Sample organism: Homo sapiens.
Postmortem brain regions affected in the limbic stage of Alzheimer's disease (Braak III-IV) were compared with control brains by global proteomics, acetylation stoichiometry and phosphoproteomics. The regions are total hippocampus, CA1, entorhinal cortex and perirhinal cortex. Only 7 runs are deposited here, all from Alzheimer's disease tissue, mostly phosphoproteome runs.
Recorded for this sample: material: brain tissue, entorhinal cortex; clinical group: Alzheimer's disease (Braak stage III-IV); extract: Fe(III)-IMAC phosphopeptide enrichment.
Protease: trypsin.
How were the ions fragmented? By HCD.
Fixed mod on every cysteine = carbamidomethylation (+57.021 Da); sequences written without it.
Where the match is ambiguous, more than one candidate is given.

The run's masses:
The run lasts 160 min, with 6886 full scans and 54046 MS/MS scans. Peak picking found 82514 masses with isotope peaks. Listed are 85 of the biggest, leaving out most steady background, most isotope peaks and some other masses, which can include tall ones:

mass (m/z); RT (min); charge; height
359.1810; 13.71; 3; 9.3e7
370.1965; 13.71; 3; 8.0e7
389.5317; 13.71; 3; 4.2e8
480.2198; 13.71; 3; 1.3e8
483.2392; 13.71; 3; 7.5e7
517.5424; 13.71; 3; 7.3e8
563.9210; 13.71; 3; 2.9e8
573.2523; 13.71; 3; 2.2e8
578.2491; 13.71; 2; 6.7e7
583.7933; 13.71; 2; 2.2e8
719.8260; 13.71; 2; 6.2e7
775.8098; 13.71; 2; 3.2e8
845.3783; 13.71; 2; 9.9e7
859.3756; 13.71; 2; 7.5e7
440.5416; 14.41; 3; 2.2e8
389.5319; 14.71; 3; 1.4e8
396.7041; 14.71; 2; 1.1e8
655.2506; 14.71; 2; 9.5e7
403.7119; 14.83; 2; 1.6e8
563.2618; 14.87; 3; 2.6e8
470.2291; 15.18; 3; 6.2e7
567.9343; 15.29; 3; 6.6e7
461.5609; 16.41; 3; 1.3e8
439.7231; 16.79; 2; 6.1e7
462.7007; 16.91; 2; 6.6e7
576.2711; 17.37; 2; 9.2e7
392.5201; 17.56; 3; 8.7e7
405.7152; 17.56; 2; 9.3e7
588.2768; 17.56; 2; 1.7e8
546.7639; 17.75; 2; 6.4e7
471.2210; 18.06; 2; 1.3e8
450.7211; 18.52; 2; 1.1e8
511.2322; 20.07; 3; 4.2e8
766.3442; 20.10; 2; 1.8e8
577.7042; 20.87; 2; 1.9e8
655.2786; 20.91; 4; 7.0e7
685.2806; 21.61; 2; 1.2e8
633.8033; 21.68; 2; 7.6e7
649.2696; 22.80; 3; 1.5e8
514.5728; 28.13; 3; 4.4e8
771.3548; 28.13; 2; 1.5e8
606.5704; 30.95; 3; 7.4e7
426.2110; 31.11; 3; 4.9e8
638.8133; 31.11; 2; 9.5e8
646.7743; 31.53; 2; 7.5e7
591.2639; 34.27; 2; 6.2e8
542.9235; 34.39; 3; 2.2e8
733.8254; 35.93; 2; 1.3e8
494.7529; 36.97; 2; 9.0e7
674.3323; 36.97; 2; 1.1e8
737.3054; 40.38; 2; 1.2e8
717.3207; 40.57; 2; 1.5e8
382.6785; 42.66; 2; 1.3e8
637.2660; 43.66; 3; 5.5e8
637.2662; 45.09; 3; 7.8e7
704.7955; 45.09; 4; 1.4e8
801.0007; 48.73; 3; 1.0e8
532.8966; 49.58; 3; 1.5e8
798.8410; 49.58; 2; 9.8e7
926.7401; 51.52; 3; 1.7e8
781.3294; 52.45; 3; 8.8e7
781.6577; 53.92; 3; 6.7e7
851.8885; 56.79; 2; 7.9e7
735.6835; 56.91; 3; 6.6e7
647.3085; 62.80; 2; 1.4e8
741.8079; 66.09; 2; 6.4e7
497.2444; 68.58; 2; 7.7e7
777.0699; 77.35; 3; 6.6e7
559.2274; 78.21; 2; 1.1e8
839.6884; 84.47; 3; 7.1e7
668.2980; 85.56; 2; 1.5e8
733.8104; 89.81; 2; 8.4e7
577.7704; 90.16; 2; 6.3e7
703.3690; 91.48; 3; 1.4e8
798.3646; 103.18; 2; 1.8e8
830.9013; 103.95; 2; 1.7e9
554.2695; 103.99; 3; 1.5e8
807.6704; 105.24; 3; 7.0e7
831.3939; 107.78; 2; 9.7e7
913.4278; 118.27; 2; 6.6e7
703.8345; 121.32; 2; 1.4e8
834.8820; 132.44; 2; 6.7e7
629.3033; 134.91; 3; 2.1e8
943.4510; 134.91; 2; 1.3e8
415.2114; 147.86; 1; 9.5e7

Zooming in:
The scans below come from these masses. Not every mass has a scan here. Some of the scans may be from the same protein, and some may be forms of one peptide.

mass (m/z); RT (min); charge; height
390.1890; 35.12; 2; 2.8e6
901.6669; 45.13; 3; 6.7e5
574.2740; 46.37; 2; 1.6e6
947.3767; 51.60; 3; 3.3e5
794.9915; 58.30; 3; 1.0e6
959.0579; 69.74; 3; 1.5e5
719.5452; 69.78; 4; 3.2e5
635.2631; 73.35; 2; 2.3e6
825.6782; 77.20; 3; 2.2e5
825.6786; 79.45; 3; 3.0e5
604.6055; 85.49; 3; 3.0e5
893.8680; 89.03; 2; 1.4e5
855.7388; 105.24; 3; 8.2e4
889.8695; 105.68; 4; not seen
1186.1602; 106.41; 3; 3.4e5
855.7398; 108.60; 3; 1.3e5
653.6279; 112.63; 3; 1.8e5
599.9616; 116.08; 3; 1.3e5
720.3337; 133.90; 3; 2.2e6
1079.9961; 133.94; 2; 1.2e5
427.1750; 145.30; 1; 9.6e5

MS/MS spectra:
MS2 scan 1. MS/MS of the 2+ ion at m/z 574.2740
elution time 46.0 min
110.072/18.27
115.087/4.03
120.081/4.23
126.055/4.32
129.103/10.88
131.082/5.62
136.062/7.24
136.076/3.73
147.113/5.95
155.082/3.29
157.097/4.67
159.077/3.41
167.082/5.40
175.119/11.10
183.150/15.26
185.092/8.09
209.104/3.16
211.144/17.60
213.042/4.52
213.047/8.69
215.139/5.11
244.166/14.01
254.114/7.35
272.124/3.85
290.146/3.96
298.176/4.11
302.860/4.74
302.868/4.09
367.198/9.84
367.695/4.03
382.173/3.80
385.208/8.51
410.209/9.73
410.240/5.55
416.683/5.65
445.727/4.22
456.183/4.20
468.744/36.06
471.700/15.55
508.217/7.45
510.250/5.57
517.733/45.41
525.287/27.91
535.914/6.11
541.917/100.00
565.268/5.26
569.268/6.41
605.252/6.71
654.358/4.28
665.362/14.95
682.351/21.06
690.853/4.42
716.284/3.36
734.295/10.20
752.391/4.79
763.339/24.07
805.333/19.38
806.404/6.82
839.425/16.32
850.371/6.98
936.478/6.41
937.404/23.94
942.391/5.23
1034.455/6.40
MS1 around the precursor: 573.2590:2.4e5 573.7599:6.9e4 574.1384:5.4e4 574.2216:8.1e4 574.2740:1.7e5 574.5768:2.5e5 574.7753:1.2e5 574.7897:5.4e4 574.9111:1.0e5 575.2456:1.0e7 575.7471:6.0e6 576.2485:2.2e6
Peptide candidates: {"LPSSPASPS(+79.97)PK": "very high, 98%"}
Marked peaks: y1 = 147.113, y2 = 244.166, y4 = 508.217, y7 = 763.339, y7++ = 382.173, y8 = 850.371, y9 = 937.404, y10 = 1034.455, y10++ = 517.733, b2 = 211.144, b3 = 298.176, b4 = 385.208, y1-H2O = 129.103, y4-H3PO4 = 410.240, y7-H3PO4 = 665.362, y8-H3PO4 = 752.391, y8-H2O++ = 416.683, y9-H3PO4 = 839.425, y10-H3PO4 = 936.478, y10-H3PO4++ = 468.744, b4-H2O = 367.198, b9-H3PO4 = 806.404, a2 = 183.150, precursor-H3PO4++ = 525.287, precursor-H2O++ = 565.268, int. AS-CO = 131.082, int. PS-CO = 157.097, int. AS = 159.077, int. PS-H2O = 167.082, int. PS = 185.092, int. PSS-H2O = 254.114, int. PSS = 272.124

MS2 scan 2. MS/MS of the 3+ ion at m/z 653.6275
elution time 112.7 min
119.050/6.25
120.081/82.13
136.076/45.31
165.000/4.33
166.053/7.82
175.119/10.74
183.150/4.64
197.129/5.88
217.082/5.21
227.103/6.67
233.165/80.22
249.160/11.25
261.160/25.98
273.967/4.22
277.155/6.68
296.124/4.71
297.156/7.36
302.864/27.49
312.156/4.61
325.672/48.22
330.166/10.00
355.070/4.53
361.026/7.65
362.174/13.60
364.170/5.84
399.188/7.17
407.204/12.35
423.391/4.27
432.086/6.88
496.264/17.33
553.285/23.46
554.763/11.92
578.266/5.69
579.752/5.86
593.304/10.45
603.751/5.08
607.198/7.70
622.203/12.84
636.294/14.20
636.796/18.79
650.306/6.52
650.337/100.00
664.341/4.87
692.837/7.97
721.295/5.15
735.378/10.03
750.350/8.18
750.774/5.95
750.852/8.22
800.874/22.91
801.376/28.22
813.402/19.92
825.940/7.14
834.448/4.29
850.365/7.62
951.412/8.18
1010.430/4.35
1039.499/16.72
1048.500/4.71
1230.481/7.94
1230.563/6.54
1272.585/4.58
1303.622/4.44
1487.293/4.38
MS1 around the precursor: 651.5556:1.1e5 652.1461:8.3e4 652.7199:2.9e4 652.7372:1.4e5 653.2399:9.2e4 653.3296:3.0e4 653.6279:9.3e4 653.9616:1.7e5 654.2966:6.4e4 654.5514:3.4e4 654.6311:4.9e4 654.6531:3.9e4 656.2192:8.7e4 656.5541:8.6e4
Peptide candidates: {"FLTDLYS(+79.97)PEYPGPSHR": "very high, 99%"}
Marked peaks: y1 = 175.119, y4 = 496.264, y5 = 553.285, y6 = 650.337, y6++ = 325.672, y7 = 813.402, y7++ = 407.204, y9 = 1039.499, y10++ = 603.751, b2 = 261.160, y10-H3PO4++ = 554.763, y11-H3PO4++ = 636.294, y12-H3PO4++ = 692.837, y13-H3PO4++ = 750.350, y14-H3PO4++ = 800.874, b6-H2O = 735.378, b9-H3PO4 = 1048.500, a2 = 233.165, int. TD = 217.082, int. PE = 227.103, int. LY-CO = 249.160, int. LY = 277.155, int. LTD-H2O = 312.156, int. LTD = 330.166, F immonium = 120.081, Y immonium = 136.076, y11-H3PO4++ iso1 = 636.796, y13-H3PO4++ iso1 = 750.852, y14-H3PO4++ iso1 = 801.376

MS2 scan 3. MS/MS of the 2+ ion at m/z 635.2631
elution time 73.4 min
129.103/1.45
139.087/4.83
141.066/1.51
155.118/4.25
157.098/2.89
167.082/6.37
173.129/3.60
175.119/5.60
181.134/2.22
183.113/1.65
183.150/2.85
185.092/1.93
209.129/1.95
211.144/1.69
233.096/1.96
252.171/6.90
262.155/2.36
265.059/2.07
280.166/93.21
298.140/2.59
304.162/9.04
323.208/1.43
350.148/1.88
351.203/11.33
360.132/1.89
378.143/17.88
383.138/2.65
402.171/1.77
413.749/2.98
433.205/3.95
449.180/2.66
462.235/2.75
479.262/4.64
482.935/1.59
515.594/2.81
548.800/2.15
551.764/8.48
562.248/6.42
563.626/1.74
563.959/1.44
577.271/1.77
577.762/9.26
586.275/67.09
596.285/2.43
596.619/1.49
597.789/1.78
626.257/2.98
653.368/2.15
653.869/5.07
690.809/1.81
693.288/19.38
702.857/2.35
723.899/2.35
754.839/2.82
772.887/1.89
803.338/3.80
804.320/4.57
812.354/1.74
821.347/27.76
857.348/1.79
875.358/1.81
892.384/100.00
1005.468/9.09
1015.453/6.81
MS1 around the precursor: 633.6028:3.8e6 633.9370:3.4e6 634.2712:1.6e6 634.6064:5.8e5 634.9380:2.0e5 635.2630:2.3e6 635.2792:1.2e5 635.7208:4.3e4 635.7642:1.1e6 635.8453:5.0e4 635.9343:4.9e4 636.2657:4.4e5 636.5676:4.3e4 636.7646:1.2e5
Peptide candidates: {"S(+79.97)PLAQMEEER": "very high, 99%"}
Marked peaks: y1 = 175.119, y2 = 304.162, y3 = 433.205, y4 = 562.248, y5 = 693.288, y6 = 821.347, y7 = 892.384, y8 = 1005.468, y9++ = 551.764, b2 = 265.059, b3 = 378.143, b4 = 449.180, y6-H2O = 803.338, y6-NH3 = 804.320, y6-H2O++ = 402.171, y7-NH3 = 875.358, b2-H3PO4 = 167.082, b3-H3PO4 = 280.166, b3-H2O = 360.132, b4-H3PO4 = 351.203, b5-H3PO4 = 479.262, a3 = 350.148, precursor-H3PO4++ = 586.275, precursor-H2O++ = 626.257, int. PL-CO = 183.150, int. PL = 211.144

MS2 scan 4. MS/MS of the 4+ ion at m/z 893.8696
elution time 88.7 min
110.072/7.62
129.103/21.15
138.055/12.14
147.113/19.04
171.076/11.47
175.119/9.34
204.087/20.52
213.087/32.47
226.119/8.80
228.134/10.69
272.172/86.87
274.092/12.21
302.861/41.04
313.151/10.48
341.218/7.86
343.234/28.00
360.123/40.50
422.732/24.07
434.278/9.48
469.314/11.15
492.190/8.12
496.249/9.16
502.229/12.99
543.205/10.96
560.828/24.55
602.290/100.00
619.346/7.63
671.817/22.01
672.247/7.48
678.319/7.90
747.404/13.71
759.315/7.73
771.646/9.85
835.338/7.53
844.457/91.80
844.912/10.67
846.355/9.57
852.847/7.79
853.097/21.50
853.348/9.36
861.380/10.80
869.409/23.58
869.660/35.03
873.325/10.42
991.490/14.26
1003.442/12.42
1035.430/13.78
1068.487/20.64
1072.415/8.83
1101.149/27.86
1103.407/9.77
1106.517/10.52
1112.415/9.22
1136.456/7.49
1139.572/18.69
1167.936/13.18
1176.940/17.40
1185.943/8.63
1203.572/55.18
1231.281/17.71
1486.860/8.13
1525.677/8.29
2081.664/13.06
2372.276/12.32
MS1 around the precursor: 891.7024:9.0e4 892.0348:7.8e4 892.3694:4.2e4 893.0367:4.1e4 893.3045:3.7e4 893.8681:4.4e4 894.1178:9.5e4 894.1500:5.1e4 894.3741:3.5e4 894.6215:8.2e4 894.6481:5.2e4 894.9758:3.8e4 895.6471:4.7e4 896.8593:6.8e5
Peptide candidates: {"GAPSQDDES(+79.97)GGIEDSPDRGACSTPDM(+15.99)PQFEPVK": "low, 40%", "GAPSQDDESGGIEDS(+79.97)PDRGACSTPDM(+15.99)PQFEPVK": "low, 40%"}
Marked peaks (first sequence): y1 = 147.113, y3 = 343.234, y5 = 619.346, y6 = 747.404, y7 = 844.457, y7++ = 422.732, y8 = 991.490, y8++ = 496.249, y9 = 1106.517, y10 = 1203.572, y10++ = 602.290, b3 = 226.119, b4 = 313.151, y1-H2O = 129.103, y10-CH4SO = 1139.572, b23-H3PO4++ = 1136.456, b23-NH3++ = 1176.940, int. GGI = 228.134, int. PDM(+15.99) = 360.123, int. PQFE = 502.229, int. PSQDD = 543.205, int. PSQDDE = 672.247

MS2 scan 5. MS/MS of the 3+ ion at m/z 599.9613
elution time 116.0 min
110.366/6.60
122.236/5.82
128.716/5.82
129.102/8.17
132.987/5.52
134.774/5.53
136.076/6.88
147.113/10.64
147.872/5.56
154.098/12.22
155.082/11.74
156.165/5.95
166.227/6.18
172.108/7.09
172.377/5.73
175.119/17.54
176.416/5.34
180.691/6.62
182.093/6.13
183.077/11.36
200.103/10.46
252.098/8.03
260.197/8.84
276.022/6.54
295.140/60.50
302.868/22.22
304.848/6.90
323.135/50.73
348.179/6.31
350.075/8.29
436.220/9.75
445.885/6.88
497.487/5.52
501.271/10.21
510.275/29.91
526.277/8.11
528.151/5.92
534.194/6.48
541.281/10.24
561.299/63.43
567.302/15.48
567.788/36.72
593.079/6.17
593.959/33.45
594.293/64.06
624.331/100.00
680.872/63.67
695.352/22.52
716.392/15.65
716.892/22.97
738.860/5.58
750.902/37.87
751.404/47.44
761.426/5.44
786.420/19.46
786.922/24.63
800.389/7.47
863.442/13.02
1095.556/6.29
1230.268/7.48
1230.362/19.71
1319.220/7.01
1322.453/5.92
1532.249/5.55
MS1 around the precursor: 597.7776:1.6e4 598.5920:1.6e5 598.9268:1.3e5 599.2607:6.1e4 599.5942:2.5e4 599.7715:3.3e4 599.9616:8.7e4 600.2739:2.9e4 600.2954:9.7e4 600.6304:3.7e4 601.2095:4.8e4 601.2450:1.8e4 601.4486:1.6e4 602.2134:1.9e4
Peptide candidates: {"QAS(+79.97)ALIDRPAPFFER": "very high, 99%"}
Marked peaks: y1 = 175.119, y5 = 695.352, y5++ = 348.179, y7 = 863.442, y8++ = 510.275, y9++ = 567.788, y10++ = 624.331, y11++ = 680.872, y12++ = 716.392, b2 = 200.103, y8-H2O++ = 501.271, y13-H3PO4++ = 750.902, y14-H3PO4++ = 786.420, b2-H2O = 182.093, b2-NH3 = 183.077, b3-NH3 = 350.075, b5-NH3 = 534.194, b13-H2O++ = 738.860, a2 = 172.108, precursor-H3PO4+++ = 567.302, precursor-H2O+++ = 593.959, precursor-H2O+++ iso1 = 594.293, y12++ iso1 = 716.892, y13-H3PO4++ iso1 = 751.404, y14-H3PO4++ iso1 = 786.922

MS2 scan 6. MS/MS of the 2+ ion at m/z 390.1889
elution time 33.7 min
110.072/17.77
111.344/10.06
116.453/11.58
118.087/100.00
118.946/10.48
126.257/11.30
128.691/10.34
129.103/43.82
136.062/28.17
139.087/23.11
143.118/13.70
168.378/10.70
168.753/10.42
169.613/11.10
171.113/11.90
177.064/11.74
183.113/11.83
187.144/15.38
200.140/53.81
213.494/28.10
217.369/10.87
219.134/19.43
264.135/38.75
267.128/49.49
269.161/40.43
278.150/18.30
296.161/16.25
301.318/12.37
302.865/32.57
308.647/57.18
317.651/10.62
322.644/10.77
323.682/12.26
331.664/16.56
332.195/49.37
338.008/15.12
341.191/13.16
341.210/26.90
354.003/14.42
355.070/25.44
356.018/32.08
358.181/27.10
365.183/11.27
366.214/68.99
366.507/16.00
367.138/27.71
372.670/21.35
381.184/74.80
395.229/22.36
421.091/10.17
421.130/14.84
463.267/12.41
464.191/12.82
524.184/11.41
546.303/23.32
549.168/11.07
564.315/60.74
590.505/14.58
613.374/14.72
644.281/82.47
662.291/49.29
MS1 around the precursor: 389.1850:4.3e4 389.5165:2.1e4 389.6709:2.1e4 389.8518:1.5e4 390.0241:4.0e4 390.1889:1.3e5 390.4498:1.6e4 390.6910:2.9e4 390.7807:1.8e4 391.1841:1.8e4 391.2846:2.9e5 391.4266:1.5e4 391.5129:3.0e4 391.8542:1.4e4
Peptide candidates: {"KAS(+79.97)PPTV": "very high, 99%"}
Marked peaks: y1 = 118.087, y2 = 219.134, b2 = 200.140, b3 = 367.138, b4 = 464.191, b6 = 662.291, y4-H2O = 395.229, b2-NH3 = 183.113, b3-H3PO4 = 269.161, b4-H3PO4 = 366.214, b5-H3PO4 = 463.267, b6-H3PO4 = 564.315, b6-H2O = 644.281, b6-H2O++ = 322.644, precursor-H2O++ = 381.184, int. PPT-H2O = 278.150, int. PPT = 296.161

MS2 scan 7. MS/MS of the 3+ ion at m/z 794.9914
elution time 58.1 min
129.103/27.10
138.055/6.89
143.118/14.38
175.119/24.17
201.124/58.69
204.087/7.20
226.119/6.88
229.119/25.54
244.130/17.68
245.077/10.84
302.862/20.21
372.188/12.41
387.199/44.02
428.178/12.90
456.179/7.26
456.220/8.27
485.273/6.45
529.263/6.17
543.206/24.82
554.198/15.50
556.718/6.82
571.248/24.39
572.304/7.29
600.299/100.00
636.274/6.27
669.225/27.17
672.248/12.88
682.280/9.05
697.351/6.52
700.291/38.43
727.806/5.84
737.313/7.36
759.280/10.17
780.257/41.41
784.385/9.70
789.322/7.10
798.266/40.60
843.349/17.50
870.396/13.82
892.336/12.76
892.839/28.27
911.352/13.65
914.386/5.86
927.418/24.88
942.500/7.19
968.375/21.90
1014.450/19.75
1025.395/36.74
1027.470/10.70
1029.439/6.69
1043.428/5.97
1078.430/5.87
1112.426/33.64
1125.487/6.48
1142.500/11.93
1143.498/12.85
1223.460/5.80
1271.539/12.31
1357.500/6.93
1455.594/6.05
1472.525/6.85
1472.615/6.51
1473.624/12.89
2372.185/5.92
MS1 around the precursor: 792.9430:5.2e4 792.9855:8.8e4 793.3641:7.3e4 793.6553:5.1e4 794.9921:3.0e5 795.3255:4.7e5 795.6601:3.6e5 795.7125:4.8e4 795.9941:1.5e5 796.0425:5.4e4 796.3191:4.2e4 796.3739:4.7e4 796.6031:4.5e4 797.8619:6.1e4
Peptide candidates: {"DLN(+0.98)KGAPSQDDESGGIEDS(+79.97)PDR": "high, 90%"}
Marked peaks: y1 = 175.119, y3 = 387.199, y4 = 554.198, y5 = 669.225, y6 = 798.266, y7 = 911.352, y7++ = 456.179, y8 = 968.375, y9 = 1025.395, y10 = 1112.426, y10++ = 556.718, y16++ = 892.336, b2 = 229.119, b5 = 529.263, b6 = 600.299, b7 = 697.351, b8 = 784.385, b10 = 1027.470, b11 = 1142.500, b12 = 1271.539, b12++ = 636.274, b15 = 1472.615, y4-H3PO4 = 456.220, y5-H3PO4 = 571.248, y6-H3PO4 = 700.291, y6-H2O = 780.257, y8-H3PO4 = 870.396, y9-H3PO4 = 927.418, y10-H3PO4 = 1014.450, y11-H3PO4 = 1143.498, y11-H2O = 1223.460, y16-H3PO4++ = 843.349, b15-NH3 = 1455.594, b15-H2O++ = 727.806, a2 = 201.124, a6 = 572.304, precursor-NH3+++ = 789.322, int. GAP = 226.119, int. N(+0.98)K = 244.130, int. DE = 245.077, int. N(+0.98)KGA = 372.188, int. PSQD = 428.178, int. PSQDD = 543.206, int. PSQDDE = 672.248

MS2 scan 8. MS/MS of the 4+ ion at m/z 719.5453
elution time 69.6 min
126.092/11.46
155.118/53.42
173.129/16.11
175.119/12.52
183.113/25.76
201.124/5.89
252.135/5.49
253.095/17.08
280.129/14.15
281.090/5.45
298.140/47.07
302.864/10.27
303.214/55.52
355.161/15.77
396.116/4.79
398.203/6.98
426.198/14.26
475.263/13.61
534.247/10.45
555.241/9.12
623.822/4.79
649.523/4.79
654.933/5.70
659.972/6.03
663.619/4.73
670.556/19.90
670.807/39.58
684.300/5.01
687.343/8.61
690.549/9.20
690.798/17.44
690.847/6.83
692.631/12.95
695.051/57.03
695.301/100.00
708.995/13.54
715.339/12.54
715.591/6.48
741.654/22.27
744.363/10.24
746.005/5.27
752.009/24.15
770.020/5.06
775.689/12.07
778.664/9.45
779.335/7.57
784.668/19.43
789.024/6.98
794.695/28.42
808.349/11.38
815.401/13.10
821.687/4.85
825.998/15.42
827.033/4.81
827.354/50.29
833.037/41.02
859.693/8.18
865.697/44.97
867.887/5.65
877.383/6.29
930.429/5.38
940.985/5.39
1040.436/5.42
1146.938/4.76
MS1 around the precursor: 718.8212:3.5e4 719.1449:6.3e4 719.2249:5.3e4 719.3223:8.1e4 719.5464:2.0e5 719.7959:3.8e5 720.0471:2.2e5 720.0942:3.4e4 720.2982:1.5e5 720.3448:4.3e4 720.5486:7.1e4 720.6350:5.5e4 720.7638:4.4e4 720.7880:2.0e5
Peptide candidates: {"S(+79.97)LDGAEFSRPASVS(+79.97)EN(+0.98)HDAGPDGDKR": "high, 90%"}
Marked peaks: y1 = 175.119, y2 = 303.214, y4 = 475.263, y6 = 687.343, y7 = 744.363, y8 = 815.401, y9 = 930.429, y10++ = 534.247, y18+++ = 663.619, y19+++ = 692.631, y20+++ = 741.654, y21+++ = 784.668, y22+++ = 808.349, y23+++ = 827.354, y24+++ = 865.697, y24++++ = 649.523, b2 = 281.090, b3 = 396.116, y17-H3PO4++ = 867.887, b2-H3PO4 = 183.113, b3-H3PO4 = 298.140, b4-H3PO4 = 355.161, b5-H3PO4 = 426.198, b6-H3PO4 = 555.241, b13-NH3++ = 690.798, a2 = 253.095, precursor-H3PO4++++ = 695.051, precursor-H3PO4++++ iso1 = 695.301

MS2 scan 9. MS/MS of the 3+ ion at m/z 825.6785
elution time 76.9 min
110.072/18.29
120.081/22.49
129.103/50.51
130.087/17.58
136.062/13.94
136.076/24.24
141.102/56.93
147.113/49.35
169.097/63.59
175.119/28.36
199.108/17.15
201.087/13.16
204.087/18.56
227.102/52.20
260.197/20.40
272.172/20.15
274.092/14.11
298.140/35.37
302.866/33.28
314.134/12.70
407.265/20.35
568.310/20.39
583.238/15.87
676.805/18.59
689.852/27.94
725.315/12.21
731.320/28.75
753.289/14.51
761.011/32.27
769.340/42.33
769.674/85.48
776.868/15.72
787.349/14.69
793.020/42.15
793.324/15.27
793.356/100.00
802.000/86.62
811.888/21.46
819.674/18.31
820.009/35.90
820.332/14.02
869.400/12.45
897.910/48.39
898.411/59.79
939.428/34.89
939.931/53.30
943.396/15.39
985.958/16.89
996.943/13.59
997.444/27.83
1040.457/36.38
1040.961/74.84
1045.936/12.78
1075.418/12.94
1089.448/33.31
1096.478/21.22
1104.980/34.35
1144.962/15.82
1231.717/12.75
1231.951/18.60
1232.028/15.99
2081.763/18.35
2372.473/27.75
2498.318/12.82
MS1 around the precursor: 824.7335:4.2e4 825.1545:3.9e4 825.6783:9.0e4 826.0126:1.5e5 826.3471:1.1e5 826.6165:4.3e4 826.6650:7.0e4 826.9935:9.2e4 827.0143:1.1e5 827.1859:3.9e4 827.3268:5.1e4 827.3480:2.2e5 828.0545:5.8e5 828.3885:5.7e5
Peptide candidates: {"APESDT(+79.97)GDEDQDQERDTVFLK": "very high, 99%"}
Marked peaks: y1 = 147.113, y2 = 260.197, y3 = 407.265, y9++ = 568.310, y11++ = 689.852, y13++ = 811.888, y14++ = 869.400, y15++ = 897.910, y17++ = 1045.936, y18++ = 1089.448, y20+++ = 802.000, b2 = 169.097, b3 = 298.140, y1-H2O = 129.103, y1-NH3 = 130.087, y16-H3PO4++ = 939.428, y17-H3PO4++ = 996.943, y18-H3PO4++ = 1040.457, y19-H3PO4++ = 1104.980, y19-H2O++ = 1144.962, b6-H3PO4 = 583.238, a2 = 141.102, precursor-H3PO4+++ = 793.020, precursor-H2O+++ = 819.674, precursor-NH3+++ = 820.009, int. PES = 314.134, F immonium = 120.081, precursor-H3PO4+++ iso1 = 793.356, y15++ iso1 = 898.411, y16-H3PO4++ iso1 = 939.931, y17-H3PO4++ iso1 = 997.444, y18-H3PO4++ iso1 = 1040.961

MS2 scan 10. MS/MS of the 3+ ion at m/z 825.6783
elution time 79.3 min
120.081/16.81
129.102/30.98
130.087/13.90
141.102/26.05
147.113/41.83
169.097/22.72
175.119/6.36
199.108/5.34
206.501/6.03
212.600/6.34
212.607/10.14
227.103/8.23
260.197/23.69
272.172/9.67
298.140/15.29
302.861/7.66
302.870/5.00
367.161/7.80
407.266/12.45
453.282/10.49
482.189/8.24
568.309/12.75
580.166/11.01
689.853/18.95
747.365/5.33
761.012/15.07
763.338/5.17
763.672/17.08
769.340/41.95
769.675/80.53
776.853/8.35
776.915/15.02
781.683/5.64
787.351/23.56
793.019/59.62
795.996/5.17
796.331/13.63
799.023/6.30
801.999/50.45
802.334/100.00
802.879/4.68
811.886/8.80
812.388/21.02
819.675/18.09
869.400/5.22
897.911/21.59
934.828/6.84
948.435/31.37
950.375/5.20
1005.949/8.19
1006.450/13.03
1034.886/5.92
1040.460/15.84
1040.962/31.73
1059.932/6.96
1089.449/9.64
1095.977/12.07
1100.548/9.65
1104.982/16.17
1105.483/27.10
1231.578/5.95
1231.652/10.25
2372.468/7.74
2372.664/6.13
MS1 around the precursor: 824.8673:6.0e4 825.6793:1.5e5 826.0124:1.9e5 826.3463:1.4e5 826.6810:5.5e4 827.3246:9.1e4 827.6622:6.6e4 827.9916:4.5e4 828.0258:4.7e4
The same precursor as scan 9, but 2 min later. A modification may sit on another residue here, which would move the fragments between the two sites. The peaks in common include scan 9's y3, y9++, y11++, y13++, y14++, y15++, y18++ and y20+++.
Peptide candidates: {"APES(+79.97)DTGDEDQDQERDTVFLK": "very high, 99%"}
Marked peaks: y1 = 147.113, y2 = 260.197, y3 = 407.266, y9++ = 568.309, y11++ = 689.853, y12++ = 747.365, y13++ = 811.886, y14++ = 869.400, y15++ = 897.911, y16++ = 948.435, y17++ = 1005.949, y18++ = 1089.449, y20+++ = 801.999, b2 = 169.097, b3 = 298.140, b5 = 580.166, b16++ = 934.828, b18++ = 1034.886, y1-H2O = 129.102, y1-NH3 = 130.087, y13-H2O++ = 802.879, y18-H3PO4++ = 1040.460, y19-H3PO4++ = 1104.982, b4-H3PO4 = 367.161, b5-H3PO4 = 482.189, a2 = 141.102, precursor-H3PO4+++ = 793.019, precursor-H2O+++ = 819.675, int. PE-CO = 199.108, int. PE = 227.103, F immonium = 120.081, y20+++ iso1 = 802.334, y17++ iso1 = 1006.450, y18-H3PO4++ iso1 = 1040.962, y19-H3PO4++ iso1 = 1105.483

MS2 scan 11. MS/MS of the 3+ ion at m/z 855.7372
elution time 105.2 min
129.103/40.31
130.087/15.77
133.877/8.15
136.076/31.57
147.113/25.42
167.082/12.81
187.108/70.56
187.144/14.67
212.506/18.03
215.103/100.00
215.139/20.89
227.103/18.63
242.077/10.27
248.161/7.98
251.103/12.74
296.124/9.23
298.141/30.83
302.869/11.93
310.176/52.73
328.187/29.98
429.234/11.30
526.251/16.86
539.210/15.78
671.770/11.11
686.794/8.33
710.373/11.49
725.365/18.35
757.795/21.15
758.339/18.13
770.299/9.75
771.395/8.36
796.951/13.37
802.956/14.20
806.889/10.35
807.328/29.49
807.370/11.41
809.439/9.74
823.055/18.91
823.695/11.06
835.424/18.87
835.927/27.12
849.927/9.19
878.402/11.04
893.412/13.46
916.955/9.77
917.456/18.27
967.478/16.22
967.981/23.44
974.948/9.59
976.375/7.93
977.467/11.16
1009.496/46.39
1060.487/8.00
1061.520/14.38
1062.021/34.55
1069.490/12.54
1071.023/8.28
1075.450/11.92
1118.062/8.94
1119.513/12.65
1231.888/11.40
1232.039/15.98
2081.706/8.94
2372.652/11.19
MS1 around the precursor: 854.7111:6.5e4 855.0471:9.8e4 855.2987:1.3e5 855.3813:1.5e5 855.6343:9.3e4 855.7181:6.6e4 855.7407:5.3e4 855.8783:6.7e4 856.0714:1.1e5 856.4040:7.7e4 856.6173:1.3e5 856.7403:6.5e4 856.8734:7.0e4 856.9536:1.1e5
Peptide candidates: {"DVLTSTYGATAETLS(+79.97)TSTTTHVTK": "very low, 20%", "DVLTSTYGATAETLSTS(+79.97)TTTHVTK": "very low, 15%", "DVLTSTYGATAETLSTSTT(+79.97)THVTK": "very low, 15%", "DVLTSTYGATAETLSTSTTT(+79.97)HVTK": "very low, 10%"}
Marked peaks (first sequence): y1 = 147.113, y2 = 248.161, y17++ = 893.412, y18++ = 974.948, y21++ = 1119.513, b2 = 215.103, b3 = 328.187, b4 = 429.234, y1-H2O = 129.103, y1-NH3 = 130.087, b3-H2O = 310.176, a2 = 187.108, Y immonium = 136.076

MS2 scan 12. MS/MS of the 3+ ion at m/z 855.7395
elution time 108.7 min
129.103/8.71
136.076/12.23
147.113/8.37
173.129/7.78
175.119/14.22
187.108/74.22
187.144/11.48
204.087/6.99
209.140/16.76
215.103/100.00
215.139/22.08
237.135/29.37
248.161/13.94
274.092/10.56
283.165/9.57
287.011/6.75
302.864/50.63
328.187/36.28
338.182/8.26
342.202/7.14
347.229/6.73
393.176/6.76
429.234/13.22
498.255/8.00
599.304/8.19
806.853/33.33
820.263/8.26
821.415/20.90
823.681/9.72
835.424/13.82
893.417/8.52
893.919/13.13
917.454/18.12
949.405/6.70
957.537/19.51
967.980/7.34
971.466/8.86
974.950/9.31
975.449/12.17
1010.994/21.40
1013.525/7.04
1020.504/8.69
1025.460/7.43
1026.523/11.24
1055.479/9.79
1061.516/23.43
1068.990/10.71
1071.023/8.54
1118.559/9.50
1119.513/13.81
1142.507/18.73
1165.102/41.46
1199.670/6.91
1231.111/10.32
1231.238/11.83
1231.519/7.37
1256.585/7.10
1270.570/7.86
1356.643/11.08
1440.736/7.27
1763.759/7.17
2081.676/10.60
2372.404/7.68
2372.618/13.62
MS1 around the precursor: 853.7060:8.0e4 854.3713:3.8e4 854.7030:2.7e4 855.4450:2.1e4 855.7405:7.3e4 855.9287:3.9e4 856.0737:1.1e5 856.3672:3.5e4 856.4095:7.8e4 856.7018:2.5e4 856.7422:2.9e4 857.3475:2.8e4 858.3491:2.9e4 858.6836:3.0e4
Peptide candidates: {"DVLTSTYGATAETLSTSTT(+79.97)THVTK": "very low, 25%", "DVLTSTYGATAETLSTS(+79.97)TTTHVTK": "very low, 25%", "DVLTSTYGATAETLSTSTTT(+79.97)HVTK": "very low, 20%", "DVLTSTYGATAETLSTST(+79.97)TTHVTK": "very low, 15%"}
Marked peaks (first sequence): y1 = 147.113, y2 = 248.161, y3 = 347.229, y9 = 1055.479, y10 = 1142.507, y12 = 1356.643, y17++ = 893.417, y18++ = 974.950, y20++ = 1068.990, y21++ = 1119.513, b2 = 215.103, b3 = 328.187, b4 = 429.234, y1-H2O = 129.103, b5-H2O = 498.255, b6-H2O = 599.304, a2 = 187.108, int. THV = 338.182, int. TYGA = 393.176, Y immonium = 136.076, y17++ iso1 = 893.919, y18++ iso1 = 975.449

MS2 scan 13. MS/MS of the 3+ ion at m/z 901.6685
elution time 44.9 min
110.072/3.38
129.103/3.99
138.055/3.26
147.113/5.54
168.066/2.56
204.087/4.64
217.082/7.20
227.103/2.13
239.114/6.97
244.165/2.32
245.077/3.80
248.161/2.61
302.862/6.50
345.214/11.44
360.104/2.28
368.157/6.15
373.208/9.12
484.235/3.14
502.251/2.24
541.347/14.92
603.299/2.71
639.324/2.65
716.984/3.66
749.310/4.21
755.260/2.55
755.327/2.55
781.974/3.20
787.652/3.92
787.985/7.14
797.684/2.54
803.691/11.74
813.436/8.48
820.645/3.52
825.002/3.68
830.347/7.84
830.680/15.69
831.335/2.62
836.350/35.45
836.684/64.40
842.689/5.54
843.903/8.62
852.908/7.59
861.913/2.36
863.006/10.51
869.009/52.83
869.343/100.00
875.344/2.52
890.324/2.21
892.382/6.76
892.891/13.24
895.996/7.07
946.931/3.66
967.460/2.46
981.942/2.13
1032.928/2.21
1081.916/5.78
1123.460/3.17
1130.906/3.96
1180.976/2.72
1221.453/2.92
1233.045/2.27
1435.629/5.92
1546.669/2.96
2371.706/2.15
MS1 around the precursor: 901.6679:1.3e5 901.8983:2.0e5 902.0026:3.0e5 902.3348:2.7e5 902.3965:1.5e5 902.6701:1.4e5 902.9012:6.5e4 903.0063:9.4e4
Peptide candidates: {"DEDGES(+79.97)GGQRS(+79.97)EAEEGEVRT(+79.97)PTK": "moderate, 80%"}
Marked peaks: y1 = 147.113, y2 = 248.161, y3 = 345.214, y8 = 967.460, y8++ = 484.235, y20+++ = 781.974, b2 = 245.077, b3 = 360.104, y1-H2O = 129.103, y17-H3PO4++ = 946.931, y20-H3PO4++ = 1123.460, y21-H3PO4++ = 1180.976, y21-NH3++ = 1221.453, b14-H3PO4++ = 755.260, b20-H3PO4++ = 1130.906, a2 = 217.082, precursor-H3PO4+++ = 869.009, precursor-NH3+++ = 895.996, precursor-H3PO4+++ iso1 = 869.343

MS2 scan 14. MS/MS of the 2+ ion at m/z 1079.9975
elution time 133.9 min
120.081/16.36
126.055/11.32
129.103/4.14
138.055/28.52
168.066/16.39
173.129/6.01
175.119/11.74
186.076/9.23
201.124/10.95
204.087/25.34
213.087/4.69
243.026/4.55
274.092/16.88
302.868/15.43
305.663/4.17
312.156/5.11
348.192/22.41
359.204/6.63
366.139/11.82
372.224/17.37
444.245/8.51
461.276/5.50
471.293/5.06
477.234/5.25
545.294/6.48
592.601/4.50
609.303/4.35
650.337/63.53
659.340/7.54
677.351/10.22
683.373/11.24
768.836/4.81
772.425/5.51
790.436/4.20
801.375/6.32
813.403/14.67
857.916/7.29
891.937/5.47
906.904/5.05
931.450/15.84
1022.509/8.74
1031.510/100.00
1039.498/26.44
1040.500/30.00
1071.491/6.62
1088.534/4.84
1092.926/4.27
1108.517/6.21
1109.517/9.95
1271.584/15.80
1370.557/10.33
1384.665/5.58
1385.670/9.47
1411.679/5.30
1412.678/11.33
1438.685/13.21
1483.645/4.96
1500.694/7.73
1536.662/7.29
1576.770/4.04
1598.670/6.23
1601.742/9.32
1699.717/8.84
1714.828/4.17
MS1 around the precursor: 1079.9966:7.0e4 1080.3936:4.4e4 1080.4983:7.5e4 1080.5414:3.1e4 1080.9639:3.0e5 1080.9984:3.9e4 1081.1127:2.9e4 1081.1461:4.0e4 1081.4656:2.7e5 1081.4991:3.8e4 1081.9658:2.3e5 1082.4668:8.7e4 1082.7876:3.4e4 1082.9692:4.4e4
Against scan 2, this peptide measures about 200.12 Da heavier. The peaks in common include scan 2's y1, y6, y7 and y9. Shifted by that mass: scan 2's b2 to 461.276 (b4 here).
Peptide candidates: {"SLFLTDLYS(+79.97)PEYPGPSHR": "very high, 99%"}
Marked peaks: y1 = 175.119, y6 = 650.337, y7 = 813.403, y9 = 1039.498, b2 = 201.124, b3 = 348.192, b4 = 461.276, b6 = 677.351, b7 = 790.436, y10-H3PO4 = 1108.517, y11-H3PO4 = 1271.584, y12-H3PO4 = 1384.665, b6-H2O = 659.340, b7-H2O = 772.425, b12-H3PO4 = 1411.679, a2 = 173.129, precursor-NH3++ = 1071.491, int. FLTD = 477.234, F immonium = 120.081, y9 iso1 = 1040.500

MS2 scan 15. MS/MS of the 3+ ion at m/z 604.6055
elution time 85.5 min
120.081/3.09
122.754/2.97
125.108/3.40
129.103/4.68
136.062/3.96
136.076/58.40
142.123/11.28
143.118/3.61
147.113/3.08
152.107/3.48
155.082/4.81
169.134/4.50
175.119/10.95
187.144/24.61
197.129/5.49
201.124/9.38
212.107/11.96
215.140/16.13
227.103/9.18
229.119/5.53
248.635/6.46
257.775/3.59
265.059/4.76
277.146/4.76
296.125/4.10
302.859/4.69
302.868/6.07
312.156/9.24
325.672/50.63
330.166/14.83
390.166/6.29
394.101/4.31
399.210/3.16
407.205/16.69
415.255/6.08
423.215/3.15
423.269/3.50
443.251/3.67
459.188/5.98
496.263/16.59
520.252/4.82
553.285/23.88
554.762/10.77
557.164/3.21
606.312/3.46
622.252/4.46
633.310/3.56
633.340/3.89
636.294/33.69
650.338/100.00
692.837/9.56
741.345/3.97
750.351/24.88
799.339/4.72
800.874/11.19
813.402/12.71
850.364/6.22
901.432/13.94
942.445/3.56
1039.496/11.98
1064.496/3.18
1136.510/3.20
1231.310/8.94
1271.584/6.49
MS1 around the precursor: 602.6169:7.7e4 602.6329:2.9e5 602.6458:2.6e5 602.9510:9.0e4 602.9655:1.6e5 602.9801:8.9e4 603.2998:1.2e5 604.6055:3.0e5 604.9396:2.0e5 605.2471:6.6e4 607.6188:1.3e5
Compared with scan 2, this peptide measures about 147.07 Da lighter. Recurring here: that scan's y1, y4, y5, y6, y6++, y7, y7++ and y9.
Peptide candidates: {"LTDLYS(+79.97)PEYPGPSHR": "very high, 99%"}
Marked peaks: y1 = 175.119, y3 = 399.210, y4 = 496.263, y4++ = 248.635, y5 = 553.285, y5++ = 277.146, y6 = 650.338, y6++ = 325.672, y7 = 813.402, y7++ = 407.205, y8 = 942.445, y9 = 1039.496, y9++ = 520.252, y13++ = 799.339, b2 = 215.140, b3 = 330.166, b4 = 443.251, b5 = 606.312, y6-NH3 = 633.310, y10-H3PO4++ = 554.762, y11-H3PO4 = 1271.584, y11-H3PO4++ = 636.294, y12-H3PO4++ = 692.837, y13-H3PO4++ = 750.351, y14-H3PO4++ = 800.874, b2-H2O = 197.129, b3-H2O = 312.156, b8-H3PO4 = 901.432, b9-H3PO4 = 1064.496, a2 = 187.144, a4 = 415.255, int. PG = 155.082, int. DL-CO = 201.124, int. PE = 227.103, int. DL = 229.119, int. S(+79.97)P = 265.059, int. PEY = 390.166, int. S(+79.97)PE = 394.101, int. YS(+79.97)PE = 557.164, Y immonium = 136.076

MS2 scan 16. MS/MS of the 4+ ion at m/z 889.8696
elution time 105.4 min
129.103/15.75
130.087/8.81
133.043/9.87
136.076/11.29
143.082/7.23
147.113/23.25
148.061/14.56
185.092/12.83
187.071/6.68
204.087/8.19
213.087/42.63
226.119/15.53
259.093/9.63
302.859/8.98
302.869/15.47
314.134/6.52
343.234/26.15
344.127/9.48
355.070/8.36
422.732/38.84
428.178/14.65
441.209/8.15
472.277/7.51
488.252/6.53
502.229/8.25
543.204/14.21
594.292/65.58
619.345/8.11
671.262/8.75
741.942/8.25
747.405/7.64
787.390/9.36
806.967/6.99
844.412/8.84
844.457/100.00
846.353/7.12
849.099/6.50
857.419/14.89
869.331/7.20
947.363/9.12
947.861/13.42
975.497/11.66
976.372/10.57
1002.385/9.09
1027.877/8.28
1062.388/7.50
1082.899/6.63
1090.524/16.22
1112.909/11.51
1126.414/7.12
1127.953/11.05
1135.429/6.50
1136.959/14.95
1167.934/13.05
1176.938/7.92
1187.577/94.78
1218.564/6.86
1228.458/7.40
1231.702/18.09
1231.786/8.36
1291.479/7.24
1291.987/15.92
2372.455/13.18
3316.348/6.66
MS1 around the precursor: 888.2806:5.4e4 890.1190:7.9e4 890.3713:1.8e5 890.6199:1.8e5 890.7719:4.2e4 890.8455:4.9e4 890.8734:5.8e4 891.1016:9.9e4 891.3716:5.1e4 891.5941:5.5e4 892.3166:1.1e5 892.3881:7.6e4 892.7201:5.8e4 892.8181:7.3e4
Peptide candidates: {"GAPSQDDESGGIEDS(+79.97)PDRGACSTPDMPQFEPVK": "moderate, 70%", "GAPSQDDES(+79.97)GGIEDSPDRGACSTPDMPQFEPVK": "very low, 10%"}
Marked peaks (first sequence): y1 = 147.113, y3 = 343.234, y4 = 472.277, y5 = 619.345, y6 = 747.405, y7 = 844.457, y7++ = 422.732, y8 = 975.497, y8++ = 488.252, y9 = 1090.524, y10 = 1187.577, y10++ = 594.292, b3 = 226.119, b5 = 441.209, b7 = 671.262, b18++ = 947.363, b25++ = 1291.479, y1-H2O = 129.103, y1-NH3 = 130.087, b9-H2O = 869.331, b20-H2O++ = 1002.385, b21-NH3++ = 1082.899, b22-NH3++ = 1126.414, b23-NH3++ = 1176.938, int. PS = 185.092, int. PD = 213.087, int. TPD = 314.134, int. PDM = 344.127, int. PSQD = 428.178, int. PQFE = 502.229, int. PSQDD = 543.204, C(cam) immonium = 133.043, b18++ iso1 = 947.861, b25++ iso1 = 1291.987

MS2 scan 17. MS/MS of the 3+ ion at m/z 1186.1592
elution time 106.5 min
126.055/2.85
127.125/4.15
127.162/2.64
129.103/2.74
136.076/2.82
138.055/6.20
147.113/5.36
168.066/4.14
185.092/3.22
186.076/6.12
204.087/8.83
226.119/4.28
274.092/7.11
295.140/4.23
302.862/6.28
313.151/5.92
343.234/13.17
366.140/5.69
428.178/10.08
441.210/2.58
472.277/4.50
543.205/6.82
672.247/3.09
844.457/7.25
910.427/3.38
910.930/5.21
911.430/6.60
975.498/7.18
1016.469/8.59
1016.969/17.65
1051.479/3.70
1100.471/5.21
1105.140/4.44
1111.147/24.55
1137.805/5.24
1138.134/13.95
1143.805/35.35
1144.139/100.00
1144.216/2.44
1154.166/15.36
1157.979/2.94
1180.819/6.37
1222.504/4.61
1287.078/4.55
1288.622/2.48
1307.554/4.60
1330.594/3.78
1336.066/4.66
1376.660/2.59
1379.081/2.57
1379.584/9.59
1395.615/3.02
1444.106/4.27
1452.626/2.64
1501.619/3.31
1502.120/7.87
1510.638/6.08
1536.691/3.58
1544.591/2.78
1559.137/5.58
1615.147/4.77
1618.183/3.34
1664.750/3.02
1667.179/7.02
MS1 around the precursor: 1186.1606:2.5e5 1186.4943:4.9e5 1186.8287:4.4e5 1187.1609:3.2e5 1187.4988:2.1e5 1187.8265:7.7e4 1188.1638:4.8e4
Peptide candidates: {"GAPSQDDESGGIEDS(+79.97)PDRGACSTPDMPQFEPVK": "moderate, 75%", "GAPSQDDES(+79.97)GGIEDSPDRGACSTPDMPQFEPVK": "very low, 15%"}
Marked peaks (first sequence): y1 = 147.113, y3 = 343.234, y4 = 472.277, y7 = 844.457, y8 = 975.498, y11 = 1288.622, y16++ = 910.427, y18++ = 1016.469, y25++ = 1379.081, b3 = 226.119, b4 = 313.151, b5 = 441.210, y1-H2O = 129.103, b4-H2O = 295.140, y16++ iso1 = 910.930, y16++ iso2 = 911.430, y18++ iso1 = 1016.969

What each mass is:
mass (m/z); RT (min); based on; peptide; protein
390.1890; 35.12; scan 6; KAS(+79.97)PPTV; NPEPPS
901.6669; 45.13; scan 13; DEDGES(+79.97)GGQRS(+79.97)EAEEGEVRT(+79.97)PTK (uncertain); EPB41L1, if the peptide is right
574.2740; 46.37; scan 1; LPSSPASPS(+79.97)PK; EPB41L1
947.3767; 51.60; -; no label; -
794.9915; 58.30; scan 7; DLN(+0.98)KGAPSQDDESGGIEDS(+79.97)PDR; EPB41L1
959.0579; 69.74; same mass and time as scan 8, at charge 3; S(+79.97)LDGAEFSRPASVS(+79.97)EN(+0.98)HDAGPDGDKR; EPB41L1
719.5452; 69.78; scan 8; S(+79.97)LDGAEFSRPASVS(+79.97)EN(+0.98)HDAGPDGDKR; EPB41L1
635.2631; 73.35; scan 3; S(+79.97)PLAQMEEER; SEPTIN7
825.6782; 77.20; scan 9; APESDT(+79.97)GDEDQDQERDTVFLK; EPB41L1
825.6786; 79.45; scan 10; APES(+79.97)DTGDEDQDQERDTVFLK; EPB41L1
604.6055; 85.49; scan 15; LTDLYS(+79.97)PEYPGPSHR; SEPTIN7
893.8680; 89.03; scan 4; GAPSQDDES(+79.97)GGIEDSPDRGACSTPDM(+15.99)PQFEPVK (only a guess); EPB41L1, if the peptide is right
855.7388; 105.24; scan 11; DVLTSTYGATAETLS(+79.97)TSTTTHVTK (only a guess); EPB41L1, if the peptide is right
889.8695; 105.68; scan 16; GAPSQDDESGGIEDS(+79.97)PDRGACSTPDMPQFEPVK (uncertain); EPB41L1, if the peptide is right
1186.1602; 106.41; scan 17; GAPSQDDESGGIEDS(+79.97)PDRGACSTPDMPQFEPVK (site uncertain); EPB41L1
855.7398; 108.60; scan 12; DVLTSTYGATAETLSTSTT(+79.97)THVTK (site uncertain); EPB41L1
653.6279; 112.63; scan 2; FLTDLYS(+79.97)PEYPGPSHR; SEPTIN7
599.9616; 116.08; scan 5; QAS(+79.97)ALIDRPAPFFER; EPB41L1
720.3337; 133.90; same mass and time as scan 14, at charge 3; SLFLTDLYS(+79.97)PEYPGPSHR; SEPTIN7
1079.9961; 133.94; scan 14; SLFLTDLYS(+79.97)PEYPGPSHR; SEPTIN7
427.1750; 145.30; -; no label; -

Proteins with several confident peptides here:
- Scans 1, 5, 7, 8, 9, 10, 12 and 17: 7 peptides of Band 4.1-like protein 1 (EPB41L1, Q9H4G0). These scans cover residues 405-419, 430-455, 538-548, 575-595, 660-696 and 790-813 of its 881 residues. Scans 4, 11, 13 and 16 may belong here too.
- Scans 2, 3, 14 and 15: 4 peptides of Septin-7 (SEPTIN7, Q16181). These scans cover residues 69-86 and 334-343 of its 437 residues.